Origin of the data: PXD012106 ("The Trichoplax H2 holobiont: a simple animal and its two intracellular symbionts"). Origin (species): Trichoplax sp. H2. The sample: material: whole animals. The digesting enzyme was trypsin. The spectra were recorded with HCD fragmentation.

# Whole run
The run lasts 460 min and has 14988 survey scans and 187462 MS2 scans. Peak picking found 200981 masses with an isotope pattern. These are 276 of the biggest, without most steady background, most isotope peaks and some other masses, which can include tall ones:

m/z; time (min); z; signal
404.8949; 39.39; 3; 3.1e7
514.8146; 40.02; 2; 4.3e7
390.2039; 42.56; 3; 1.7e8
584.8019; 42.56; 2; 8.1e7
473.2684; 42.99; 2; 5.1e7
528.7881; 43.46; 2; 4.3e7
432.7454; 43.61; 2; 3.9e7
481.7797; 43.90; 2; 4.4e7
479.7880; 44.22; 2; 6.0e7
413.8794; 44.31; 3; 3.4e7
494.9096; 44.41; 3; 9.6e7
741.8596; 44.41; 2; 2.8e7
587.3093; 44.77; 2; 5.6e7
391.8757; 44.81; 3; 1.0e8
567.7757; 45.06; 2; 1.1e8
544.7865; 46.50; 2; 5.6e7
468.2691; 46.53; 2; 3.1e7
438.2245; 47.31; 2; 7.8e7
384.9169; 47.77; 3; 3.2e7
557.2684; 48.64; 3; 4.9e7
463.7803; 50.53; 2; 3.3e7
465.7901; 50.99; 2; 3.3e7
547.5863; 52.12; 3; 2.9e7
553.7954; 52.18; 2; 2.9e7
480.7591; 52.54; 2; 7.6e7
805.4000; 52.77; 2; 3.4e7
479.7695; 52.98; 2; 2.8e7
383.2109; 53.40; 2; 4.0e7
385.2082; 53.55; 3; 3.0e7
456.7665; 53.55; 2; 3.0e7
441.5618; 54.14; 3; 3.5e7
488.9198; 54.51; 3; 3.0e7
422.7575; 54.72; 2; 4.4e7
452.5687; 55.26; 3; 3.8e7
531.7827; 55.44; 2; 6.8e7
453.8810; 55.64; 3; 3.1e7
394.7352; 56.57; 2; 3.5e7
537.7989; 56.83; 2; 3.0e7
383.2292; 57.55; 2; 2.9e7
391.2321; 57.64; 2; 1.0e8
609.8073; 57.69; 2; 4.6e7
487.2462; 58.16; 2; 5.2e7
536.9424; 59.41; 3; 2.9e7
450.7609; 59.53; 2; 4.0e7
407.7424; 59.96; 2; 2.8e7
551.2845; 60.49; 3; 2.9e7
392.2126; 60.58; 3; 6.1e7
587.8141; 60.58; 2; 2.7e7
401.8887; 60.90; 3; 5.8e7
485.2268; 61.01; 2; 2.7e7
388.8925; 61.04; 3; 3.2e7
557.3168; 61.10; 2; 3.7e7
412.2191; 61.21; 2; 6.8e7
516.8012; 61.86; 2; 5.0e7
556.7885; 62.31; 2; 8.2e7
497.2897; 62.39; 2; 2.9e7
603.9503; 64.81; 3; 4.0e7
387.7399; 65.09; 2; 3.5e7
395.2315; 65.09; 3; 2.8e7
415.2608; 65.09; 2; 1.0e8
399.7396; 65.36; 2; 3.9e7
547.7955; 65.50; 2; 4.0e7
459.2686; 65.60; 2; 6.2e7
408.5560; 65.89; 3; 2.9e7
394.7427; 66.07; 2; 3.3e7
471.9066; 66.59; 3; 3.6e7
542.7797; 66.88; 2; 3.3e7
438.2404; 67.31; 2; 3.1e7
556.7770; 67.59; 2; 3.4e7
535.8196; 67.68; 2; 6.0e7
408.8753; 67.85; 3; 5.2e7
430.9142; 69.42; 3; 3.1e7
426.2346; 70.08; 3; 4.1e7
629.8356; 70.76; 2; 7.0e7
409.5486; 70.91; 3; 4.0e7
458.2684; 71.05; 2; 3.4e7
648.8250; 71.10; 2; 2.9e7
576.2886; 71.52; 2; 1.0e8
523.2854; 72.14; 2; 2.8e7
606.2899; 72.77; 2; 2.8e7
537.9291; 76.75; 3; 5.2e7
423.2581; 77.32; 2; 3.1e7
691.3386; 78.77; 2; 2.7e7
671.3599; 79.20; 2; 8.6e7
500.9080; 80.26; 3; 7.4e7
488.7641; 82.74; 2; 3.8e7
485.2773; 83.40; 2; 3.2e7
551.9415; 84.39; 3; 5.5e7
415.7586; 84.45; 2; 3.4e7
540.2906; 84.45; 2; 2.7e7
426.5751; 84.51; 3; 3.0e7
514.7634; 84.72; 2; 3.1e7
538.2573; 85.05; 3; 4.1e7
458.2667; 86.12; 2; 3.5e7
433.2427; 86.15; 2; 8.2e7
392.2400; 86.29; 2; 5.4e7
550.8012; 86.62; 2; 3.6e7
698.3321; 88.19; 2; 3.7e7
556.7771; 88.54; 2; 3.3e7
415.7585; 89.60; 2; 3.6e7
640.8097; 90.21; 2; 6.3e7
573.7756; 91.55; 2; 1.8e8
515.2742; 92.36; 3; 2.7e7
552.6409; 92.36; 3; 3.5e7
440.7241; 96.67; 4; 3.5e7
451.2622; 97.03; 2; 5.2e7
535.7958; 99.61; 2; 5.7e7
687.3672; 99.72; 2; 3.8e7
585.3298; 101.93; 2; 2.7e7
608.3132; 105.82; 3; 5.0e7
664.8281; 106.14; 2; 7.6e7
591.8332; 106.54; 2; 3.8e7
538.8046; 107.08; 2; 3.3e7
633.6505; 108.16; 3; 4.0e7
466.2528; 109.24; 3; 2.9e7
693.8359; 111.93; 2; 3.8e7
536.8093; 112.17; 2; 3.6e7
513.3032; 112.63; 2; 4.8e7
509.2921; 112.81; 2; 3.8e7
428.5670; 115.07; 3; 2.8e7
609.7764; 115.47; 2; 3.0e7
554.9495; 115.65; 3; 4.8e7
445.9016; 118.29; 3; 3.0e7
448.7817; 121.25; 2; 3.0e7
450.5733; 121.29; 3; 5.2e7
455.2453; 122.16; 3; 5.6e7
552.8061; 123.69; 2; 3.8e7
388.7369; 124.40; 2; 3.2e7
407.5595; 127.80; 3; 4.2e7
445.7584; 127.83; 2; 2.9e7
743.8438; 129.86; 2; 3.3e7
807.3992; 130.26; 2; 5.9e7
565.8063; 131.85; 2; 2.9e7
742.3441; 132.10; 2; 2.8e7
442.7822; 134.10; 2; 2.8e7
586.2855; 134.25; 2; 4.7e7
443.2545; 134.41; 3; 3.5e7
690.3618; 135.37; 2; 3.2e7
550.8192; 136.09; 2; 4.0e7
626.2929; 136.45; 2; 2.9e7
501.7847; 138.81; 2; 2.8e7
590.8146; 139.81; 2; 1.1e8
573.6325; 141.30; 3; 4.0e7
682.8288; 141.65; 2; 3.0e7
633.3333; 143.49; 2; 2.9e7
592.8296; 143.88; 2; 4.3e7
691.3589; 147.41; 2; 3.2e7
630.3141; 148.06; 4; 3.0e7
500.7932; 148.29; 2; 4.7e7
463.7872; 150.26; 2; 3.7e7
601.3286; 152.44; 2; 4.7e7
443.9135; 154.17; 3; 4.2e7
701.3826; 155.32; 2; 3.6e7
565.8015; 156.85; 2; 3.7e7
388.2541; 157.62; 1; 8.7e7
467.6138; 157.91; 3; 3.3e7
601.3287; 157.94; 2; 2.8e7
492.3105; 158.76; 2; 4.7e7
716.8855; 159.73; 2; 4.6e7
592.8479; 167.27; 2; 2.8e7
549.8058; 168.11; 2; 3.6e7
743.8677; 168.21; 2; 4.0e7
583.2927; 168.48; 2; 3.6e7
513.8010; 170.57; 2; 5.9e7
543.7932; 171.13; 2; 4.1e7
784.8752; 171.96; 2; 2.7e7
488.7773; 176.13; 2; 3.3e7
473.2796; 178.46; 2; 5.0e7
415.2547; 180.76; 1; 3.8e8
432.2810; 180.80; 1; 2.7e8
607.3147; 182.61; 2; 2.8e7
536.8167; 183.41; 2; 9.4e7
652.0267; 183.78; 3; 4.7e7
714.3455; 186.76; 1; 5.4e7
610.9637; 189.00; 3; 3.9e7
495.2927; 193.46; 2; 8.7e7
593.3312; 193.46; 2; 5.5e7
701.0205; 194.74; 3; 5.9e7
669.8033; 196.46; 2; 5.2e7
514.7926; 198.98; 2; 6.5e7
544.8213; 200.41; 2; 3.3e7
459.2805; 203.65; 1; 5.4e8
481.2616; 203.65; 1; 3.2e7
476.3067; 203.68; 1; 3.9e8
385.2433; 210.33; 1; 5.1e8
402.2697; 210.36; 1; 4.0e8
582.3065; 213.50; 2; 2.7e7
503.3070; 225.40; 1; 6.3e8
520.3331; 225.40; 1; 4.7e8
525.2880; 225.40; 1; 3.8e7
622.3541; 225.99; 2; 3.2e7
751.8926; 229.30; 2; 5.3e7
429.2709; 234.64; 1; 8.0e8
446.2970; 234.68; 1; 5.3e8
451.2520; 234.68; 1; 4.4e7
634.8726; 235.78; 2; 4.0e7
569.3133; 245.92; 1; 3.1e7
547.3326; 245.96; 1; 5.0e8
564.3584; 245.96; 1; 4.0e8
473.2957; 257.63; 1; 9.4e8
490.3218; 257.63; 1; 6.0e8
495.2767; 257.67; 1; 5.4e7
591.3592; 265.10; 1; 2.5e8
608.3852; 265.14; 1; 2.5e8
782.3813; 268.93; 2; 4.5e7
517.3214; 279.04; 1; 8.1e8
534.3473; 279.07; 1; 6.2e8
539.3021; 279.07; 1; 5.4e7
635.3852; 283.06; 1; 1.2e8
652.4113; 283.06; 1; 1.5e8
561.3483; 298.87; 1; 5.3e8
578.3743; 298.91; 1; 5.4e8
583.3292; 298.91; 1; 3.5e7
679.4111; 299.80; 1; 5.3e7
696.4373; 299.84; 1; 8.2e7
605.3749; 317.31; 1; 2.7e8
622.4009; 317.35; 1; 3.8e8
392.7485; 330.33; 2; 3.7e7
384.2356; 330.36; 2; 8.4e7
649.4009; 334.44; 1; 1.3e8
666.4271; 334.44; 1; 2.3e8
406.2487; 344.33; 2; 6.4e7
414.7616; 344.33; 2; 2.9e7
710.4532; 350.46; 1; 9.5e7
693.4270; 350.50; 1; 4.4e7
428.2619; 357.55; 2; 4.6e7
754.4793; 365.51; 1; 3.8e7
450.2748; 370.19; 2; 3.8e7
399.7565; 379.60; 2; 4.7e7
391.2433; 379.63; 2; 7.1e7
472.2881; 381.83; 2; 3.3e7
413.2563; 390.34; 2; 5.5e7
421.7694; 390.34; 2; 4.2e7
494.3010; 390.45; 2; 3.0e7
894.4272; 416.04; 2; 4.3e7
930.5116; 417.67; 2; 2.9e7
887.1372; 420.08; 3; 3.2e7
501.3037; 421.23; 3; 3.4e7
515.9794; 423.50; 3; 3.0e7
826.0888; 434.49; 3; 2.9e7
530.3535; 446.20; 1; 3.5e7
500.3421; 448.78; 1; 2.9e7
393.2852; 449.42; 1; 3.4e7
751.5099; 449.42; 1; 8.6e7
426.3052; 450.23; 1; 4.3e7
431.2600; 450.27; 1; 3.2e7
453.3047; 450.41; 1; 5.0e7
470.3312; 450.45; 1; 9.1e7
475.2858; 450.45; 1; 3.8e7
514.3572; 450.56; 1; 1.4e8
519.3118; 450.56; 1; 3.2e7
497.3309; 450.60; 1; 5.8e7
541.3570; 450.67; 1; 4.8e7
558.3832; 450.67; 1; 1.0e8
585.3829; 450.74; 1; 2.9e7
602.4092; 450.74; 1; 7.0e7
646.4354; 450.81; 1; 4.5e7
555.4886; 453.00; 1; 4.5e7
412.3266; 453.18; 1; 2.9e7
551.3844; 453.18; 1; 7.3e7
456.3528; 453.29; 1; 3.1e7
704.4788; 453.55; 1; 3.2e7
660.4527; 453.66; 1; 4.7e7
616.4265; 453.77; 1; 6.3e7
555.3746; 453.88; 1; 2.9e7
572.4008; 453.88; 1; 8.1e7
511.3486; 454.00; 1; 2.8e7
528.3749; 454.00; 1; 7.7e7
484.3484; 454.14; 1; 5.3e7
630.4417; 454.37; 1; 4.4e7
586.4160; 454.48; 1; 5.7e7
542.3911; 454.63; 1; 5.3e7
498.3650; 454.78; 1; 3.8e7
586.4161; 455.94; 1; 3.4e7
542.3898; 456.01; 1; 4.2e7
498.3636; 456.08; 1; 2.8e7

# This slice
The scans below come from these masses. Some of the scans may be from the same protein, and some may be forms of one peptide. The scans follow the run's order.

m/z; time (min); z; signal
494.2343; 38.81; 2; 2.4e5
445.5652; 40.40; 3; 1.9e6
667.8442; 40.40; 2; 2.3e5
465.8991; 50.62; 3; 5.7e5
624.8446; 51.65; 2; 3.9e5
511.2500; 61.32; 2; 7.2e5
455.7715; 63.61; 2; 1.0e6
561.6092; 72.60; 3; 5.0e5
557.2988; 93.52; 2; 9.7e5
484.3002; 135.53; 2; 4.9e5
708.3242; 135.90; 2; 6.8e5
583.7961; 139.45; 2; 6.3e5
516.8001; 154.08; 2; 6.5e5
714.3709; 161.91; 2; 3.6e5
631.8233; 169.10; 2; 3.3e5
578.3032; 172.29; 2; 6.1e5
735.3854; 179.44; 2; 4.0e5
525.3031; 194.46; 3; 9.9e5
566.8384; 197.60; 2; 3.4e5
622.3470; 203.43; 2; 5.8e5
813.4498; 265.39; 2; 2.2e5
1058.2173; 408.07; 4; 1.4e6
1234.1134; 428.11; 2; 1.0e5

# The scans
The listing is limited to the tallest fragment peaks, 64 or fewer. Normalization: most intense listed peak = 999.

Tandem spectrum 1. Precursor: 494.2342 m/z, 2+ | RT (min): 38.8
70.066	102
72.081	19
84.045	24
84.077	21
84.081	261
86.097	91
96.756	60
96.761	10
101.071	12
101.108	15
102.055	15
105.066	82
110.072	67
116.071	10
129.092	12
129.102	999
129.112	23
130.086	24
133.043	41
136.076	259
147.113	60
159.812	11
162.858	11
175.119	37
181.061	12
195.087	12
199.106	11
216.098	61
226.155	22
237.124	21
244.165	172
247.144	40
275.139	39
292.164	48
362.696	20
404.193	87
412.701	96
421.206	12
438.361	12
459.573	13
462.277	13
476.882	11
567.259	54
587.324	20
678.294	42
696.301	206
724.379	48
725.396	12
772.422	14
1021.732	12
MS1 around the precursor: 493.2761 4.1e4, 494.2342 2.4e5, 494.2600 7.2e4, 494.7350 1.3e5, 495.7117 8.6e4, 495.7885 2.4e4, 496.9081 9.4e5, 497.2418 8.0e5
Peak assignments: 147.113: y1 +K | 244.165: y2 +P | 404.193: y3 +C[Carbamidomethyl] | 567.259: y4 +Y | 696.301: y5 +E | 412.701: y6 2+ +K | 292.164: b2 +YK | 421.206: b3 +E | 129.102: y1-H2O | 130.086: y1-NH3 | 226.155: y2-H2O | 678.294: y5-H2O | 275.139: b2-NH3 | 70.066: imm P | 84.045: imm E-H2O | 84.081: imm K-NH3 | 101.108: imm K | 102.055: imm E | 133.043: imm C(cam) | 136.076: imm Y
Peptide: YKEYC[Carbamidomethyl]PK
Confidence: high

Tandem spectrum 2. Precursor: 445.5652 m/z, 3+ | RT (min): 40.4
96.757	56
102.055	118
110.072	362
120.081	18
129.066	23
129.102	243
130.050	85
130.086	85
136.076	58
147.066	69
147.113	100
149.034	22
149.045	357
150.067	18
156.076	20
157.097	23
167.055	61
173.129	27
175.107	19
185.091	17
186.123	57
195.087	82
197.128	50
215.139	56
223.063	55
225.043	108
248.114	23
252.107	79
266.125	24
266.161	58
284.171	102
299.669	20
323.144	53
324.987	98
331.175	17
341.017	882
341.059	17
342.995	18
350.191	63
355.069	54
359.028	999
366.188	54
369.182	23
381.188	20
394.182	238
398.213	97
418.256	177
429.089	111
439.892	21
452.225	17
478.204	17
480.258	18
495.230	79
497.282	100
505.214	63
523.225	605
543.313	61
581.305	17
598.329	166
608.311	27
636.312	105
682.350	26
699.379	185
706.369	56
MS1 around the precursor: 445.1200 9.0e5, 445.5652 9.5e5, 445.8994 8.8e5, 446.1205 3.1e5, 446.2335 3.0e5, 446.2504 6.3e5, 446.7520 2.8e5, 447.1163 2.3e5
Peak assignments: 147.113: y1 +K | 284.171: y2 +H | 398.213: y3 +N | 497.282: y4 +V | 598.329: y5 +T | 299.669: y5 2+ | 699.379: y6 +T | 350.191: y6 2+ | 195.087: b2 +HG | 266.125: b3 +A | 323.144: b4 +G | 394.182: b5 +A | 523.225: b6 +E | 636.312: b7 +I | 369.182: b8 2+ +T | 129.102: y1-H2O | 130.086: y1-NH3 | 266.161: y2-H2O | 381.188: y3-NH3 | 480.258: y4-NH3 | 581.305: y5-NH3 | 682.350: y6-NH3 | 248.114: b3-H2O | 505.214: b6-H2O | 366.188: a5 | 495.230: a6 | 608.311: a7 | 439.892: p-NH3 3+ | 452.225: int TVNH | 102.055: imm E | 110.072: imm H
Peptide: HGAGAEITTVNHK
Confidence: high

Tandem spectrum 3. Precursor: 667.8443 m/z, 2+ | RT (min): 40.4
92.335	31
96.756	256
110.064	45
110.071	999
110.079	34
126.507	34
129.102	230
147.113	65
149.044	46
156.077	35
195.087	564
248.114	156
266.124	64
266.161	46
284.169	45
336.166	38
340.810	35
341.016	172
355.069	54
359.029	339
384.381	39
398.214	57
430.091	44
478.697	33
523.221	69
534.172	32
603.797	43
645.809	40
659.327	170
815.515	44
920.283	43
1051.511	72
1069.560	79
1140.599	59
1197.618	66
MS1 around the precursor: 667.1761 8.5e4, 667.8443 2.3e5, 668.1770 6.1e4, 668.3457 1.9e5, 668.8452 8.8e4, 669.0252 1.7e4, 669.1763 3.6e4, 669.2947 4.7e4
The same neutral mass as scan 2, at another charge and at about the same time. Recurring here: that scan's b2, b3, b6, y1, y2 and y3.
Peak assignments: 147.113: y1 +K | 284.169: y2 +H | 398.214: y3 +N | 1069.560: y10 | 1140.599: y11 +A | 1197.618: y12 +G | 195.087: b2 +HG | 266.124: b3 +A | 523.221: b6 +GAE | 1051.511: b11 | 129.102: y1-H2O | 266.161: y2-H2O | 248.114: b3-H2O | 659.327: p-NH3 2+ | 110.071: imm H
Peptide: HGAGAEITTVNHK
Confidence: high

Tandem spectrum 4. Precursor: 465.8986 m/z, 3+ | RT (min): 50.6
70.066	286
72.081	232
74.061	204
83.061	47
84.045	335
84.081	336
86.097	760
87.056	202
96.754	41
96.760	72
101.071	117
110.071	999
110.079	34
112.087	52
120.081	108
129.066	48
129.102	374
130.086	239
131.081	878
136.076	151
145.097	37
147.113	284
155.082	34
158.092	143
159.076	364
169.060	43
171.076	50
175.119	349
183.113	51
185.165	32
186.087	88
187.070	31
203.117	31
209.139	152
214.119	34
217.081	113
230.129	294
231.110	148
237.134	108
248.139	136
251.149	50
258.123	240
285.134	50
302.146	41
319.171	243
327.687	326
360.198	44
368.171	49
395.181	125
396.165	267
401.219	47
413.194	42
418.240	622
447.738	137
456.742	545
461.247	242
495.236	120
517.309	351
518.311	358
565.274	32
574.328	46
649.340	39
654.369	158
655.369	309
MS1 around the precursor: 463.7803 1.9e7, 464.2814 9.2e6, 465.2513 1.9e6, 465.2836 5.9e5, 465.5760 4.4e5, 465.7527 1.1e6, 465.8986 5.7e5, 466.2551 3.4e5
Peak assignments: 147.113: y1 +K | 74.061: y1 2+ | 649.340: y5 | 159.076: b2 +SA | 129.102: y1-H2O | 130.086: y1-NH3 | 131.081: a2 | 84.081: imm K-NH3 | 86.097: imm L/I | 110.071: imm H
Peptide: SATDATSLHDHIK
Confidence: medium
Looks chimeric with: QFHVVSGR, 2+, precursor 465.25. Ions: 175.119: y1 | 319.171: y3 | 413.194: b3 | 418.240: y4 | 517.309: y5 | 654.369: y6

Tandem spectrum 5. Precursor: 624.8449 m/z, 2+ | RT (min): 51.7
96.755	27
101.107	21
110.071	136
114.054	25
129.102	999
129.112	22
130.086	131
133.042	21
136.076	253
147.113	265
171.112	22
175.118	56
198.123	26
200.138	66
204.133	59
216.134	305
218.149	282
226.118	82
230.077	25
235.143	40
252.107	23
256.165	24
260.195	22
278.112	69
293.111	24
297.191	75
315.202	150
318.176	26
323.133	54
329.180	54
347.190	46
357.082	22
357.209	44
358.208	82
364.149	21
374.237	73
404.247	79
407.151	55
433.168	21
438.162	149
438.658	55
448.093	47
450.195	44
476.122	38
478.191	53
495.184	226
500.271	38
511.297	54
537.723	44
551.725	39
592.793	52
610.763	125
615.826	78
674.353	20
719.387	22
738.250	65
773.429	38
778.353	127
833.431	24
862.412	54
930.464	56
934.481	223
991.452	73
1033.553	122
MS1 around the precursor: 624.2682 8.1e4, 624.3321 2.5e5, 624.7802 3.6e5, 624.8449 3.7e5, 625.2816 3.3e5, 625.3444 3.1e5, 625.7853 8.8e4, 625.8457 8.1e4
Peak assignments: 147.113: y1 +K | 218.149: y2 +A | 404.247: y4 +SV | 719.387: y7 +TVD | 833.431: y8 +N | 934.481: y9 +T | 1033.553: y10 +V | 216.134: b2 +SK | 315.202: b3 +V | 129.102: y1-H2O | 130.086: y1-NH3 | 200.138: y2-H2O | 198.123: b2-H2O | 297.191: b3-H2O | 101.107: imm K
Peptide: SKVTNTVDSVAK
Confidence: high

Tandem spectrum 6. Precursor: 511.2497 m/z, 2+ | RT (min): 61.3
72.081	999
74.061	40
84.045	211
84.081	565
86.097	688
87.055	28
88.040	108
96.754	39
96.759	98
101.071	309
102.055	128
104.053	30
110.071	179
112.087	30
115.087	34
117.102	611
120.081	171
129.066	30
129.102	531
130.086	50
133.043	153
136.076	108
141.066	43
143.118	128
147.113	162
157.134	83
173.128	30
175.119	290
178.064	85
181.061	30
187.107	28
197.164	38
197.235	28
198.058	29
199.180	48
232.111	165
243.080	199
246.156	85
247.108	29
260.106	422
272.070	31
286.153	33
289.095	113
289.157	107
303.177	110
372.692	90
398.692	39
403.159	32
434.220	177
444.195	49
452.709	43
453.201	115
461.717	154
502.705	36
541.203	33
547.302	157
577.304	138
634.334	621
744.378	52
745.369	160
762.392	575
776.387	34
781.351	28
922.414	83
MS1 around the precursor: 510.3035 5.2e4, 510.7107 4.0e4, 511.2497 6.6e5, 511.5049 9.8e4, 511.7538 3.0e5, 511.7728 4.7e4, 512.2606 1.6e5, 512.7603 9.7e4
Peak assignments: 175.119: y1 +R | 303.177: y2 +Q | 434.220: y3 +M | 547.302: y4 +L | 634.334: y5 +S | 762.392: y6 +Q | 922.414: y7 +C[Carbamidomethyl] | 461.717: y7 2+ | 260.106: b2 +VC[Carbamidomethyl] | 286.153: y2-NH3 | 744.378: y6-H2O | 745.369: y6-NH3 | 372.692: y6-H2O 2+ | 452.709: y7-H2O 2+ | 453.201: y7-NH3 2+ | 232.111: a2 | 289.095: int C[Carbamidomethyl]Q | 72.081: imm V | 84.045: imm Q-NH3 | 86.097: imm L/I | 101.071: imm Q | 104.053: imm M | 112.087: imm R-NH3 | 133.043: imm C(cam)
Peptide: VC[Carbamidomethyl]QSLMQR
Confidence: high

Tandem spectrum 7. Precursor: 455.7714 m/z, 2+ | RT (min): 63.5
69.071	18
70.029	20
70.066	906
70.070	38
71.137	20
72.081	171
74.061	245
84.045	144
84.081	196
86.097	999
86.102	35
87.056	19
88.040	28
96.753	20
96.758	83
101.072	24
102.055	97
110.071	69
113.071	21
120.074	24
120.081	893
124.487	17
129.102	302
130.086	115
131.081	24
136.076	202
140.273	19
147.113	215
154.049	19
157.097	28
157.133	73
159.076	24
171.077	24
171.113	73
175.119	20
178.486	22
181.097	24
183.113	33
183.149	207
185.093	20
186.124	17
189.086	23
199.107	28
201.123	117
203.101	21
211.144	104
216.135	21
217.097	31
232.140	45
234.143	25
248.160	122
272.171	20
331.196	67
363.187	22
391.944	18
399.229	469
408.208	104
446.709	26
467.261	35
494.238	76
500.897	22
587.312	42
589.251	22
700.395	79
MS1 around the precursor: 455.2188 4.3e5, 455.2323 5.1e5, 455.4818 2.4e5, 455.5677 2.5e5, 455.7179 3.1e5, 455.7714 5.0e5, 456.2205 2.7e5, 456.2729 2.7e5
Peak assignments: 147.113: y1 +K | 234.143: y2 +S | 331.196: y3 +P | 587.312: y5 +QQ | 700.395: y6 +L | 399.229: y7 2+ +P | 211.144: b2 +IP | 129.102: y1-H2O | 130.086: y1-NH3 | 216.135: y2-H2O | 183.149: a2 | 157.097: int PS-CO | 185.093: int PS | 467.261: int PLQQ | 70.066: imm P | 84.045: imm Q-NH3 | 84.081: imm K-NH3 | 86.097: imm L/I | 101.072: imm Q
Peptide: IPLQQPSK
Confidence: high

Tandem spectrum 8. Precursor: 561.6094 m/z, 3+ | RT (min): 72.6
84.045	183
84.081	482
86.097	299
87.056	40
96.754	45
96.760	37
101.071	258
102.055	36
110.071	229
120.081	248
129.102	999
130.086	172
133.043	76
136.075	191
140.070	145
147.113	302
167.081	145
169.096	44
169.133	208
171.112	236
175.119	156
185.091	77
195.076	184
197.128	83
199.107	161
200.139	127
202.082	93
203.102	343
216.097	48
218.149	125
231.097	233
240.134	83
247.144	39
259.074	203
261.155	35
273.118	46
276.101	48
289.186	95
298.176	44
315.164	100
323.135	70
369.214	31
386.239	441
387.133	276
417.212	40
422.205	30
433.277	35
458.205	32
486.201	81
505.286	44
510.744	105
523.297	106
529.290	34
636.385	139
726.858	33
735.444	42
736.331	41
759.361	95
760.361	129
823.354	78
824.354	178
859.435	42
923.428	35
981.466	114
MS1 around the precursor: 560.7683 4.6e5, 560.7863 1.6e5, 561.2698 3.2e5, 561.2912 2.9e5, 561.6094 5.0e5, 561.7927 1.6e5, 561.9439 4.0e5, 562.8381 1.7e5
Peak assignments: 147.113: y1 +K | 981.466: y8 | 726.858: y13 2+ | 231.097: b2 +TE | 129.102: y1-H2O | 130.086: y1-NH3 | 203.102: a2 | 84.045: imm E-H2O | 84.081: imm K-NH3 | 87.056: imm N | 101.071: imm Q | 102.055: imm E | 120.081: imm F
Peptide: TENSAAKPNFQSNFK
Confidence: very low

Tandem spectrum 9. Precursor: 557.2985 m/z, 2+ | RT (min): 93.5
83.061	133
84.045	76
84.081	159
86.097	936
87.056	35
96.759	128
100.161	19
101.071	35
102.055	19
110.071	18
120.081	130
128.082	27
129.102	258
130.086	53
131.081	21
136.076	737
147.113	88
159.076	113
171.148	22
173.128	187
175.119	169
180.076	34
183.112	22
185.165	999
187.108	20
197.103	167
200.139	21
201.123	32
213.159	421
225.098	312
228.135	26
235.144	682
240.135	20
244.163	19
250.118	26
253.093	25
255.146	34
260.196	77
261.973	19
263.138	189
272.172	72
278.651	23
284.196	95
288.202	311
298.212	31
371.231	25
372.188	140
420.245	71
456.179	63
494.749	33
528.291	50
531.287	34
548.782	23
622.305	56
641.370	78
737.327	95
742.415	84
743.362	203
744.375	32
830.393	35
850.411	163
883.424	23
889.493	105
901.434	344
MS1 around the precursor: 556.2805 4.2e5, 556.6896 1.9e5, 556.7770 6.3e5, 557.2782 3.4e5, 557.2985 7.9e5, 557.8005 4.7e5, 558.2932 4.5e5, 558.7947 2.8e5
Peak assignments: 175.119: y1 +R | 288.202: y2 +I | 531.287: y4 +QD | 743.362: y6 +PD | 372.188: y6 2+ | 830.393: y7 +S | 901.434: y8 +A | 213.159: b2 +LV | 284.196: b3 +A | 371.231: b4 +S | 883.424: y8-H2O | 185.165: a2 | 548.782: p-NH3 2+ | 131.081: int AS-CO | 159.076: int AS | 84.045: imm Q-NH3 | 86.097: imm L/I | 101.071: imm Q
Peptide: LVASPDQDIR
Confidence: high
Looks chimeric with: YVLDSDSSVK, 2+, precursor 556.78. Ions: 147.113: y1 | 263.138: b2 | 420.245: y4 | 622.305: y6 | 737.327: y7 | 850.411: y8

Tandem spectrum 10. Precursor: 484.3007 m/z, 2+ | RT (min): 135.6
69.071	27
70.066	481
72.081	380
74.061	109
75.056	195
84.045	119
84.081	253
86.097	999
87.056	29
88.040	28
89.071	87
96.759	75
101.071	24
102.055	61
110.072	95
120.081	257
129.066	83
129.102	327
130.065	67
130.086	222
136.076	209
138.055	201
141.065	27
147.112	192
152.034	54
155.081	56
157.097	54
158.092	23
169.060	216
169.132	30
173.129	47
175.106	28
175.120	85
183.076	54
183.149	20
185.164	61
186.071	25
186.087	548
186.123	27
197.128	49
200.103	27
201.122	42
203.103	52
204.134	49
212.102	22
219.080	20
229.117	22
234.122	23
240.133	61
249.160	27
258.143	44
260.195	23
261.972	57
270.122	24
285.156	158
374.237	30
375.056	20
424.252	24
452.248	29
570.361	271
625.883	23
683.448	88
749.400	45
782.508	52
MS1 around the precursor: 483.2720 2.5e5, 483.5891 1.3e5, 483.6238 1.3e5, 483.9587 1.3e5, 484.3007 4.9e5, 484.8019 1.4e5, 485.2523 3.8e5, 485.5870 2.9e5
Peak assignments: 147.112: y1 +K | 260.195: y2 +I | 374.237: y4 +GG | 570.361: y6 +PV | 683.448: y7 +L | 782.508: y8 +V | 186.087: b2 +GQ | 285.156: b3 +V | 129.102: y1-H2O | 130.086: y1-NH3 | 169.060: b2-NH3 | 158.092: a2 | 157.097: int VG | 169.132: int PV-CO | 197.128: int PV | 424.252: int PVGGI | 70.066: imm P | 72.081: imm V | 84.045: imm Q-NH3 | 84.081: imm K-NH3 | 86.097: imm L/I | 101.071: imm Q
Peptide: GQVLPVGGIK
Confidence: high

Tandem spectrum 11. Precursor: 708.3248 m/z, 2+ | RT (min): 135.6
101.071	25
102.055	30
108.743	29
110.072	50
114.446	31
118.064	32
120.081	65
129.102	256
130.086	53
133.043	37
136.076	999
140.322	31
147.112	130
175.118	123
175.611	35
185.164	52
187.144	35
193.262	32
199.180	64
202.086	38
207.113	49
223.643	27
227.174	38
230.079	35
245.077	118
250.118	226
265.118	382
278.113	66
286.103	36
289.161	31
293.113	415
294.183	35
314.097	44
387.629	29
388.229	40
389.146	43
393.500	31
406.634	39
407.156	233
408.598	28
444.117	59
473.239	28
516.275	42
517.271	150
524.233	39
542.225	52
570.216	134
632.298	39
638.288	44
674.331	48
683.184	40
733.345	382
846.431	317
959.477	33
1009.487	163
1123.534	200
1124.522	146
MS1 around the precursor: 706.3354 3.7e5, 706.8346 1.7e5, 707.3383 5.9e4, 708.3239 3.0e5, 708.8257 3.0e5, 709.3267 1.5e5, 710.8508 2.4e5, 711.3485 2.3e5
Peak assignments: 175.118: y1 +R | 289.161: y2 +N | 388.229: y3 +V | 517.271: y4 +E | 632.298: y5 +D | 733.345: y6 +T | 846.431: y7 +I | 1009.487: y8 +Y | 1123.534: y9 +N | 293.113: b2 +YE | 407.156: b3 +N | 570.216: b4 +Y | 389.146: b3-H2O | 265.118: a2 | 542.225: a4 | 245.077: int DE | 250.118: int NY-CO | 278.113: int NY | 102.055: imm E | 136.076: imm Y
Peptide: YENYITDEVNR
Confidence: high

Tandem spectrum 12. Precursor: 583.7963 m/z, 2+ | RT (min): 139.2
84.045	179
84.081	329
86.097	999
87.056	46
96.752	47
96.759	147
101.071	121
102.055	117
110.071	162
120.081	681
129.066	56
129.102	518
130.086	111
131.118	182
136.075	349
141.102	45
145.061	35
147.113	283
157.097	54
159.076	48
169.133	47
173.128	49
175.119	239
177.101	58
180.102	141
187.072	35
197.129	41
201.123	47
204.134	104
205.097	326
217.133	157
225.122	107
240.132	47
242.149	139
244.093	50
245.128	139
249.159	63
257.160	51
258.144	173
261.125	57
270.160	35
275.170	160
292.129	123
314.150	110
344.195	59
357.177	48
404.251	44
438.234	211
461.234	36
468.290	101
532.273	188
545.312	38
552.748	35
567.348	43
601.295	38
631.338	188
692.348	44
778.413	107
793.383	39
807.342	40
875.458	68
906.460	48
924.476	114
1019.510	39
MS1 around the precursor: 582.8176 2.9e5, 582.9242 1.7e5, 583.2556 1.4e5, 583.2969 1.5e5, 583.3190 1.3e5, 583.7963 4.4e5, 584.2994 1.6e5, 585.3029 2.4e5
Peak assignments: 147.113: y1 +K | 275.170: y2 +Q | 461.234: y4 +AD | 532.273: y5 +A | 631.338: y6 +V | 778.413: y7 +F | 875.458: y8 +P | 438.234: y8 2+ | 1019.510: y10 +GS | 205.097: b2 +FG | 292.129: b3 +S | 129.102: y1-H2O | 130.086: y1-NH3 | 257.160: y2-H2O | 258.144: y2-NH3 | 177.101: a2 | 242.149: int VAA | 344.195: int PFV | 357.177: int VAAD | 601.295: int PFVAAD | 84.045: imm Q-NH3 | 84.081: imm K-NH3 | 101.071: imm Q | 120.081: imm F
Peptide: FGSPFVAADQK
Confidence: high

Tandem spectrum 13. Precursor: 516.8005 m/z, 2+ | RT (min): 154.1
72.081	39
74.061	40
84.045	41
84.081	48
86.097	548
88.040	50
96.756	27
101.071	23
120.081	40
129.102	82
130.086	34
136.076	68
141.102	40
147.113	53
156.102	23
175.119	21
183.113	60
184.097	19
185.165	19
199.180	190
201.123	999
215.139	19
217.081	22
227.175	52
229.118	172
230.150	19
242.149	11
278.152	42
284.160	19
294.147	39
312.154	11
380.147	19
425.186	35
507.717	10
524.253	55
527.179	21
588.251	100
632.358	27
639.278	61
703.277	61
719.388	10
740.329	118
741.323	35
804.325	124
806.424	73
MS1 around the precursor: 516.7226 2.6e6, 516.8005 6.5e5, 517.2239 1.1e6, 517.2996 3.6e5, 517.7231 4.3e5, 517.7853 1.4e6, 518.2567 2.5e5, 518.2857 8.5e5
Peak assignments: 147.113: y1 +K | 632.358: y6 | 719.388: y7 +S | 806.424: y8 +S | 227.175: b2 +LL | 129.102: y1-H2O | 130.086: y1-NH3 | 199.180: a2 | 84.081: imm K-NH3 | 86.097: imm L/I | 88.040: imm D
Peptide: LLSSGLDLSK
Confidence: fairly high
Looks chimeric with: DLTDYM[Oxidation]MK, 2+, precursor 516.72. Ions: 229.118: b2 | 278.152: y2 | 425.186: y3 | 588.251: y4 | 703.277: y5 | 804.325: y6

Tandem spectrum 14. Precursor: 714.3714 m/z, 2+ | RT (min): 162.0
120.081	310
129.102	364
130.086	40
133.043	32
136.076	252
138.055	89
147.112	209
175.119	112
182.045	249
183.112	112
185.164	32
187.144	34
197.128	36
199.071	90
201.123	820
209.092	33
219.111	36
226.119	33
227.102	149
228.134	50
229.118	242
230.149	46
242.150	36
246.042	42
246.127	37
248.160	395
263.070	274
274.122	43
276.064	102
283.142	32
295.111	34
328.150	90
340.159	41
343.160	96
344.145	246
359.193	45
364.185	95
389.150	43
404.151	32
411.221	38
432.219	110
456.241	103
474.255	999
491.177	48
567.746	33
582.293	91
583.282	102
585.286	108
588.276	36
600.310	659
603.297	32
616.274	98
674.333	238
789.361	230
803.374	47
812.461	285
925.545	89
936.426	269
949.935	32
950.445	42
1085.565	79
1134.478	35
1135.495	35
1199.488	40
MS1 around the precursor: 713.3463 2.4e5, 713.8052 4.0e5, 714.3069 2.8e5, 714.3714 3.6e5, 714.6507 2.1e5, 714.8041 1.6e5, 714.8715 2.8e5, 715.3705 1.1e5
Peak assignments: 147.112: y1 +K | 432.219: y4 +GNN | 600.310: y6 +PA | 812.461: y8 +VL | 925.545: y9 +I | 1085.565: y10 +C[Carbamidomethyl] | 228.134: b3 +AGV | 343.160: b4 +D | 616.274: b6 +C[Carbamidomethyl]I | 129.102: y1-H2O | 130.086: y1-NH3 | 583.282: y6-NH3 | 588.276: a6 | 226.119: int PAG | 340.159: int PAGN | 389.150: int DC[Carbamidomethyl]I | 133.043: imm C(cam)
Peptide: AGVDC[Carbamidomethyl]IVLPAGNNK
Confidence: high

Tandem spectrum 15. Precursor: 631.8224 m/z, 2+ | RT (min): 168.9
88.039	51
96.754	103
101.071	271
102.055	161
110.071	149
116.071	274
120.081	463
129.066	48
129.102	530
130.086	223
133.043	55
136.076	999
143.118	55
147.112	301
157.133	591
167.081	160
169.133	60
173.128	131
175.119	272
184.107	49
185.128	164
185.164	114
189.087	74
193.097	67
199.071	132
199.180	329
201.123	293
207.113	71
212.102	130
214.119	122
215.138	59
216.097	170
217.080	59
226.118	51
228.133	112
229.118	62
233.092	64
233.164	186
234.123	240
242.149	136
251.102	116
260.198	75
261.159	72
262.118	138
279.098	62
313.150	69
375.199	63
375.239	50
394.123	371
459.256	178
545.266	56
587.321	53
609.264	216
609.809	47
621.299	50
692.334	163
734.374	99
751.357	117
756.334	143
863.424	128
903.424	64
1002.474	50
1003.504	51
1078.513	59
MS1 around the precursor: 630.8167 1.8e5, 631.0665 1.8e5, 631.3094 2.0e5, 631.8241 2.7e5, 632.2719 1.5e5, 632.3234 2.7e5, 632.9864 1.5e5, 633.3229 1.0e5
Peak assignments: 175.119: y1 +R | 621.299: y5 | 863.424: y7 +EI | 1078.513: y9 +SQ | 185.128: b2 +AI | 157.133: a2 | 88.039: imm D | 101.071: imm Q | 102.055: imm E
Peptide: AISQEIMDTVR
Confidence: fairly high

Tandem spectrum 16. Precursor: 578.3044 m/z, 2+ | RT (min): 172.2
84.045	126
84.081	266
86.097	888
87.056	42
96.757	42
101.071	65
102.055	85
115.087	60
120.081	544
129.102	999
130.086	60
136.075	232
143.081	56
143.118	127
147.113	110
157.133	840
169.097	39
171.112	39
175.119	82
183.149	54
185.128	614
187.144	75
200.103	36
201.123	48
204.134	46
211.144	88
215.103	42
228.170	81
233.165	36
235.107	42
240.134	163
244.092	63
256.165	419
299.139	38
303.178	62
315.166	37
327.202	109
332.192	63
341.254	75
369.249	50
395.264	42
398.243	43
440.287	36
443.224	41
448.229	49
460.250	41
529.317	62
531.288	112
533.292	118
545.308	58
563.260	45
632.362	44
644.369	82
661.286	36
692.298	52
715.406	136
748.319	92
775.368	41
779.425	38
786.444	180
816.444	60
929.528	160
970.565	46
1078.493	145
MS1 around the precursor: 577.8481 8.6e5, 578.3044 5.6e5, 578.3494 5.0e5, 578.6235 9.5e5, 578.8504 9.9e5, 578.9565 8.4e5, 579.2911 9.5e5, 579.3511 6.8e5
Peak assignments: 147.113: y1 +K | 533.292: y5 | 632.362: y6 +V | 779.425: y7 +F | 143.081: b2 +AA | 129.102: y1-H2O | 130.086: y1-NH3 | 115.087: a2 | 84.081: imm K-NH3 | 120.081: imm F
Peptide: AAFSFVPTTSK
Confidence: fairly high
Looks chimeric with: ALALAALAQQGK, 2+, precursor 577.85. Ions: 185.128: b2 | 204.134: y2 | 256.165: b3 | 332.192: y3 | 369.249: b4 | 440.287: b5 | 460.250: y4 | 531.288: y5 | 644.369: y6 | 715.406: y7 | 786.444: y8 | 970.565: y10

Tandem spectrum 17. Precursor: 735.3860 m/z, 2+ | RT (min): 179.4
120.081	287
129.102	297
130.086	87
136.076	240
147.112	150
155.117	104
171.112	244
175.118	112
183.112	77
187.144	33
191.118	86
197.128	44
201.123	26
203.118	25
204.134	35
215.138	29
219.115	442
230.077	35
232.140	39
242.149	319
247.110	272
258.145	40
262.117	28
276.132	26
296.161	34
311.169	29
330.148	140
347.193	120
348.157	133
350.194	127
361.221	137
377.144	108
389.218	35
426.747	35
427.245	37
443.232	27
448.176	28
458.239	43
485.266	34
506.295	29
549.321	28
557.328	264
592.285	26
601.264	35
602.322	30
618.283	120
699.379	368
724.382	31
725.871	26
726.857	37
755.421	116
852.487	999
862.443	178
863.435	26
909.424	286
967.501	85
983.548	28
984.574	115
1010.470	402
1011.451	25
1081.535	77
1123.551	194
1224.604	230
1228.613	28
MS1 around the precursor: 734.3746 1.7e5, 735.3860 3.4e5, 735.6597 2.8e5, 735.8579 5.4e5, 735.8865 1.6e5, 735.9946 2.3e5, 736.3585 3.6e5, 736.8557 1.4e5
Peak assignments: 147.112: y1 +K | 347.193: y3 +AE | 557.328: y5 +PI | 755.421: y7 +PT | 852.487: y8 +P | 426.747: y8 2+ | 967.501: y9 +D | 1081.535: y10 +N | 1228.613: y11 +F | 171.112: b2 +LG | 242.149: b3 +A | 389.218: b4 +F | 618.283: b6 +ND | 129.102: y1-H2O | 130.086: y1-NH3 | 258.145: y2-H2O | 601.264: b6-NH3 | 361.221: a4 | 276.132: int GAF | 296.161: int PPT | 377.144: int FND | 506.295: int PPTPI | 120.081: imm F | 427.245: y8 2+ iso1
Peptide: LGAFNDPPTPIAEK
Confidence: high
Looks chimeric with: M[Oxidation]VTLTGPYSC[Carbamidomethyl]IGR, 2+, precursor 735.86. Ions: 175.118: y1 | 232.140: y2 | 247.110: b2 | 348.157: b3 | 592.285: y5 | 909.424: y8 | 1010.470: y9 | 1123.551: y10 | 1224.604: y11

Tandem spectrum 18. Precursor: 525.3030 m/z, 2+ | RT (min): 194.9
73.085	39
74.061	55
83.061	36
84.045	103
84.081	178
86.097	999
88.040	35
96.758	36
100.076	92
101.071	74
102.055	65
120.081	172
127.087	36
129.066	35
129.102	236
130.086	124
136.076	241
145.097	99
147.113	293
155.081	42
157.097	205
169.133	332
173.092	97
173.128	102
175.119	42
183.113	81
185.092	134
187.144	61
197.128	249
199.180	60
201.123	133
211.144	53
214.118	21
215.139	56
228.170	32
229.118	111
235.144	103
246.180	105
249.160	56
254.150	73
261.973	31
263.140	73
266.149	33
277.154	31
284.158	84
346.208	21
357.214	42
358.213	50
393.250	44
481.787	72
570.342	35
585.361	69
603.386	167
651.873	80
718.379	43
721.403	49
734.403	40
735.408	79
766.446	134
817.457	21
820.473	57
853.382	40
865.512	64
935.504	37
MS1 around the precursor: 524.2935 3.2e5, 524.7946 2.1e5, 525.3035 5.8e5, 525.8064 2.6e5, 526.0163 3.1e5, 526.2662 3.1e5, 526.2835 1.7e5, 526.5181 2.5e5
Peak assignments: 147.113: y1 +K | 246.180: y2 +V | 393.250: y3 +F | 603.386: y5 +PL | 766.446: y6 +Y | 865.512: y7 +V | 481.787: y8 2+ +P | 185.092: b2 +SP | 284.158: b3 +V | 129.102: y1-H2O | 130.086: y1-NH3 | 228.170: y2-H2O | 266.149: b3-H2O | 157.097: a2 | 169.133: int PV-CO | 197.128: int PV | 211.144: int PL | 235.144: int VY-CO | 263.140: int VY | 358.213: int PLF | 84.081: imm K-NH3 | 86.097: imm L/I | 120.081: imm F | 136.076: imm Y
Peptide: SPVYPLFVK
Confidence: high

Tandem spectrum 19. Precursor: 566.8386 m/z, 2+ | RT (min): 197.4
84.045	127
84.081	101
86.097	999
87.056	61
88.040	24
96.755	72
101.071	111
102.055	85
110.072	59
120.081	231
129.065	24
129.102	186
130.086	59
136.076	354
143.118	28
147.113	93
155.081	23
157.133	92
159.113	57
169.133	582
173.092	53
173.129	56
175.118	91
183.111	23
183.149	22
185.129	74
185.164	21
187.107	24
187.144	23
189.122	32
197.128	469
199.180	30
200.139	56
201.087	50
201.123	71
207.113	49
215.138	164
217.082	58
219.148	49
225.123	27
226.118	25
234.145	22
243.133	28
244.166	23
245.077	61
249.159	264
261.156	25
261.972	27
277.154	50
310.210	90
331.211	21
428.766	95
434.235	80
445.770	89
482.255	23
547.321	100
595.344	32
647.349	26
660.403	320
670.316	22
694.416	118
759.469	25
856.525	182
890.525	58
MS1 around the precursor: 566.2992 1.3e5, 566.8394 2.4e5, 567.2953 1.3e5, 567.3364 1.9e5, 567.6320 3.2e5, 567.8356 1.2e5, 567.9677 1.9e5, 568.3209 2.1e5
Peak assignments: 175.118: y1 +R | 434.235: y4 +ATS | 547.321: y5 +I | 660.403: y6 +L | 759.469: y7 +V | 856.525: y8 +P | 428.766: y8 2+ | 277.154: b2 +LY | 249.159: a2 | 310.210: int PVL | 86.097: imm L/I | 136.076: imm Y
Peptide: LYPVLIATSR
Confidence: high

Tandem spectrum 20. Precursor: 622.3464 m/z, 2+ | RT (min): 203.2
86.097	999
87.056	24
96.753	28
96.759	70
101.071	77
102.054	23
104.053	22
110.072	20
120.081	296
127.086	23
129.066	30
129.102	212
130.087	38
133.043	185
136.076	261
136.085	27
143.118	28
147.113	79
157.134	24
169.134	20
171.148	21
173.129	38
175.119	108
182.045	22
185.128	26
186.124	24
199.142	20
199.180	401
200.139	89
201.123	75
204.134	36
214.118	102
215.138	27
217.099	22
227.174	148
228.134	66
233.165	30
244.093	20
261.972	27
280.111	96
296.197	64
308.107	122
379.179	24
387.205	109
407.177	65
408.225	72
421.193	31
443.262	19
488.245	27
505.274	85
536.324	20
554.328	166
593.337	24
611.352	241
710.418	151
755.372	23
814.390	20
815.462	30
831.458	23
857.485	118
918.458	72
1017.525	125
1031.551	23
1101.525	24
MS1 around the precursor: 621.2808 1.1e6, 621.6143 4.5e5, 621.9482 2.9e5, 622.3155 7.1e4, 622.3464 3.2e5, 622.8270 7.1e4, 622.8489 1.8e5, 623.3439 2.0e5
Peak assignments: 147.113: y1 +K | 204.134: y2 +G | 554.328: y6 | 611.352: y7 +G | 710.418: y8 +V | 857.485: y9 +F | 1017.525: y10 +C[Carbamidomethyl] | 227.174: b2 +II | 387.205: b3 +C[Carbamidomethyl] | 129.102: y1-H2O | 130.087: y1-NH3 | 186.124: y2-H2O | 199.180: a2 | 214.118: int GVG | 280.111: int C[Carbamidomethyl]F-CO | 308.107: int C[Carbamidomethyl]F | 407.177: int C[Carbamidomethyl]FV | 408.225: int PPGVG | 421.193: int IC[Carbamidomethyl]F | 86.097: imm L/I | 120.081: imm F | 133.043: imm C(cam)
Peptide: IIC[Carbamidomethyl]FVGPPGVGK
Confidence: medium
Close rivals: ILC[Carbamidomethyl]FVGPPGVGK, very low
Leucine and isoleucine cannot be told apart here.

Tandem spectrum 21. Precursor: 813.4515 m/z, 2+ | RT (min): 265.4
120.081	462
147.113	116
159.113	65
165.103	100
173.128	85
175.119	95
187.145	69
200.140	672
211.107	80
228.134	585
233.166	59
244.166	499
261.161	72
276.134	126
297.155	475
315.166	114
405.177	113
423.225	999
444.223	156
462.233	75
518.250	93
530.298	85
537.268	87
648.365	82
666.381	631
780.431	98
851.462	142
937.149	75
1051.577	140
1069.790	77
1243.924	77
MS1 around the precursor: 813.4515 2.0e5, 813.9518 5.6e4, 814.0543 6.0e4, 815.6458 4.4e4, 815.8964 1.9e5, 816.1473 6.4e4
Peak assignments: 147.113: y1 +K | 244.166: y2 +P | 666.381: y6 | 780.431: y7 +N | 851.462: y8 +A | 1051.577: y10 +TV | 228.134: b2 +NL | 315.166: b3 +S | 462.233: b4 +F | 648.365: y6-H2O | 211.107: b2-NH3 | 297.155: b3-H2O | 444.223: b4-H2O | 200.140: a2 | 233.166: int FI-CO | 261.161: int FI | 423.225: int PPID | 120.081: imm F
Peptide: NLSFITVANPPIDPK
Confidence: high

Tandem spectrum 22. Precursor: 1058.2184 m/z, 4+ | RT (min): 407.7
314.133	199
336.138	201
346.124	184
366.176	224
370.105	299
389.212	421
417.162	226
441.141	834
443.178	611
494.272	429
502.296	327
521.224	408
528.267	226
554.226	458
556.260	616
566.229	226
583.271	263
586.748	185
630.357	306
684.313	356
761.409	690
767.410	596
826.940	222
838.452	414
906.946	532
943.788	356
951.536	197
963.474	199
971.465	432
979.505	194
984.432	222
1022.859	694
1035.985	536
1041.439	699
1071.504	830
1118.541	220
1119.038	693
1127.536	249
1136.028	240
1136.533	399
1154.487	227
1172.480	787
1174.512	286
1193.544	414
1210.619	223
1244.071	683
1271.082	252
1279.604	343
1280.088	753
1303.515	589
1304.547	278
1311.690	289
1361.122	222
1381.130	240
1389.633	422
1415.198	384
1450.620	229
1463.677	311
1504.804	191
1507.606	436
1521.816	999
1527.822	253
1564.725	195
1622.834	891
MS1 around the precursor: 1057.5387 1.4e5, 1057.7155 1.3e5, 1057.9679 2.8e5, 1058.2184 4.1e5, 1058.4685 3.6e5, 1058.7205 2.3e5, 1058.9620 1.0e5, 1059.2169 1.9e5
Peak assignments: none
Peptide: none found

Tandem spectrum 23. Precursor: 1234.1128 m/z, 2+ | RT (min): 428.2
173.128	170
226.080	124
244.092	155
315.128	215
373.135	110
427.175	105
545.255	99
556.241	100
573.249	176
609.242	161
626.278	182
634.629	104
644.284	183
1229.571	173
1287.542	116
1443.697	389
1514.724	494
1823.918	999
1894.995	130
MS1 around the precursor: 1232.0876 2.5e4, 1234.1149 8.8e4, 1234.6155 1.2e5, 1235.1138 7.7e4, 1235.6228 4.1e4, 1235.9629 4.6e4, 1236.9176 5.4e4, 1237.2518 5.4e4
Peak assignments: 1229.571: y11 | 1443.697: y13 +TI | 1514.724: y14 +A | 1823.918: y17 +PVI | 1894.995: y18 +A | 573.249: b5 | 644.284: b6 +A | 427.175: b4-NH3 | 626.278: b6-H2O | 173.128: a2 | 545.255: a5 | 226.080: int EN-H2O | 244.092: int EN | 315.128: int NEA | 373.135: int ENE
Peptide: SIENEAPVIATINDILSHIDESS
Confidence: low

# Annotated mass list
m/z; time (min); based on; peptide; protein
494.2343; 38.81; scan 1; YKEYC[Carbamidomethyl]PK; 1-phosphatidylinositol-5-phosphate 4-kinase (B3RQQ3)
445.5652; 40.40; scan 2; HGAGAEITTVNHK; 1-phosphatidylinositol-5-phosphate 4-kinase (B3RQQ3)
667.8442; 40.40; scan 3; HGAGAEITTVNHK; 1-phosphatidylinositol-5-phosphate 4-kinase (B3RQQ3)
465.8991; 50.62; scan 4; SATDATSLHDHIK (uncertain); RanBD1 domain-containing protein (B3SBK3), if the peptide is right
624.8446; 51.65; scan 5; SKVTNTVDSVAK; RanBD1 domain-containing protein (B3SBK3)
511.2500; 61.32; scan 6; VC[Carbamidomethyl]QSLMQR; Ubiquitin carboxyl-terminal hydrolase (B3RX91)
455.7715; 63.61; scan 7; IPLQQPSK; RanBD1 domain-containing protein (B3SBK3)
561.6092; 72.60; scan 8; TENSAAKPNFQSNFK (only a guess); RanBD1 domain-containing protein (B3SBK3), if the peptide is right
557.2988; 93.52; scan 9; LVASPDQDIR; Cytochrome P450 (B3RX12)
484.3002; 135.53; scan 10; GQVLPVGGIK; a variant or close relative of Lon protease homolog, mitochondrial (B3S7Y4)
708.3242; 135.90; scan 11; YENYITDEVNR; Ubiquitin carboxyl-terminal hydrolase (B3RX91)
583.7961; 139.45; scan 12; FGSPFVAADQK; RanBD1 domain-containing protein (B3SBK3)
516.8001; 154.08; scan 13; LLSSGLDLSK; Cytochrome P450 (B3RX12)
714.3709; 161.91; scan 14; AGVDC[Carbamidomethyl]IVLPAGNNK; Lon protease homolog, mitochondrial (B3S7Y4)
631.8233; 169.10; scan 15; AISQEIMDTVR; Lon protease homolog, mitochondrial (B3S7Y4)
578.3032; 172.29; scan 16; AAFSFVPTTSK; RanBD1 domain-containing protein (B3SBK3)
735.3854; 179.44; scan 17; LGAFNDPPTPIAEK; Cytochrome P450 (B3RX12)
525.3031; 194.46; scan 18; SPVYPLFVK; Lon protease homolog, mitochondrial (B3S7Y4)
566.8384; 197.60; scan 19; LYPVLIATSR; Cytochrome P450 (B3RX12)
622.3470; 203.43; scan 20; IIC[Carbamidomethyl]FVGPPGVGK (I or L uncertain); Lon protease homolog, mitochondrial (B3S7Y4)
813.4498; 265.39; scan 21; NLSFITVANPPIDPK; RanBD1 domain-containing protein (B3SBK3)
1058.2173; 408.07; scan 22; unknown; -
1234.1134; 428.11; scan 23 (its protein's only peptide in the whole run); SIENEAPVIATINDILSHIDESS (uncertain); Protein kinase domain-containing protein (B3RRM5), if the peptide is right (rests on one peptide)

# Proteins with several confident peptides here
- Scans 1, 2 and 3: 2 peptides of 1-phosphatidylinositol-5-phosphate 4-kinase (TRIADDRAFT_22804, B3RQQ3, Trichoplax adhaerens). These scans cover residues 86-92 and 366-378 of its 393 residues.
- Scans 5, 7, 12, 16 and 21: 5 peptides of RanBD1 domain-containing protein (TRIADDRAFT_61646, B3SBK3, Trichoplax adhaerens). These scans cover residues 99-106, 118-128, 182-193, 212-222 and 362-376 of its 406 residues. Scans 4 and 8 may belong here too.
- Scans 6 and 11: 2 peptides of Ubiquitin carboxyl-terminal hydrolase (TRIADDRAFT_56125, B3RX91, Trichoplax adhaerens). These scans cover residues 60-70 and 205-212 of its 227 residues.
- Scans 9, 13, 17 and 19: 4 peptides of Cytochrome P450 (TRIADDRAFT_25545, B3RX12, Trichoplax adhaerens). These scans cover residues 198-211, 266-275, 374-383 and 489-498 of its 505 residues.
- Scans 10, 14, 15, 18 and 20: 5 peptides of Lon protease homolog, mitochondrial (TRIADDRAFT_38259, B3S7Y4, Trichoplax adhaerens) or of its close relatives.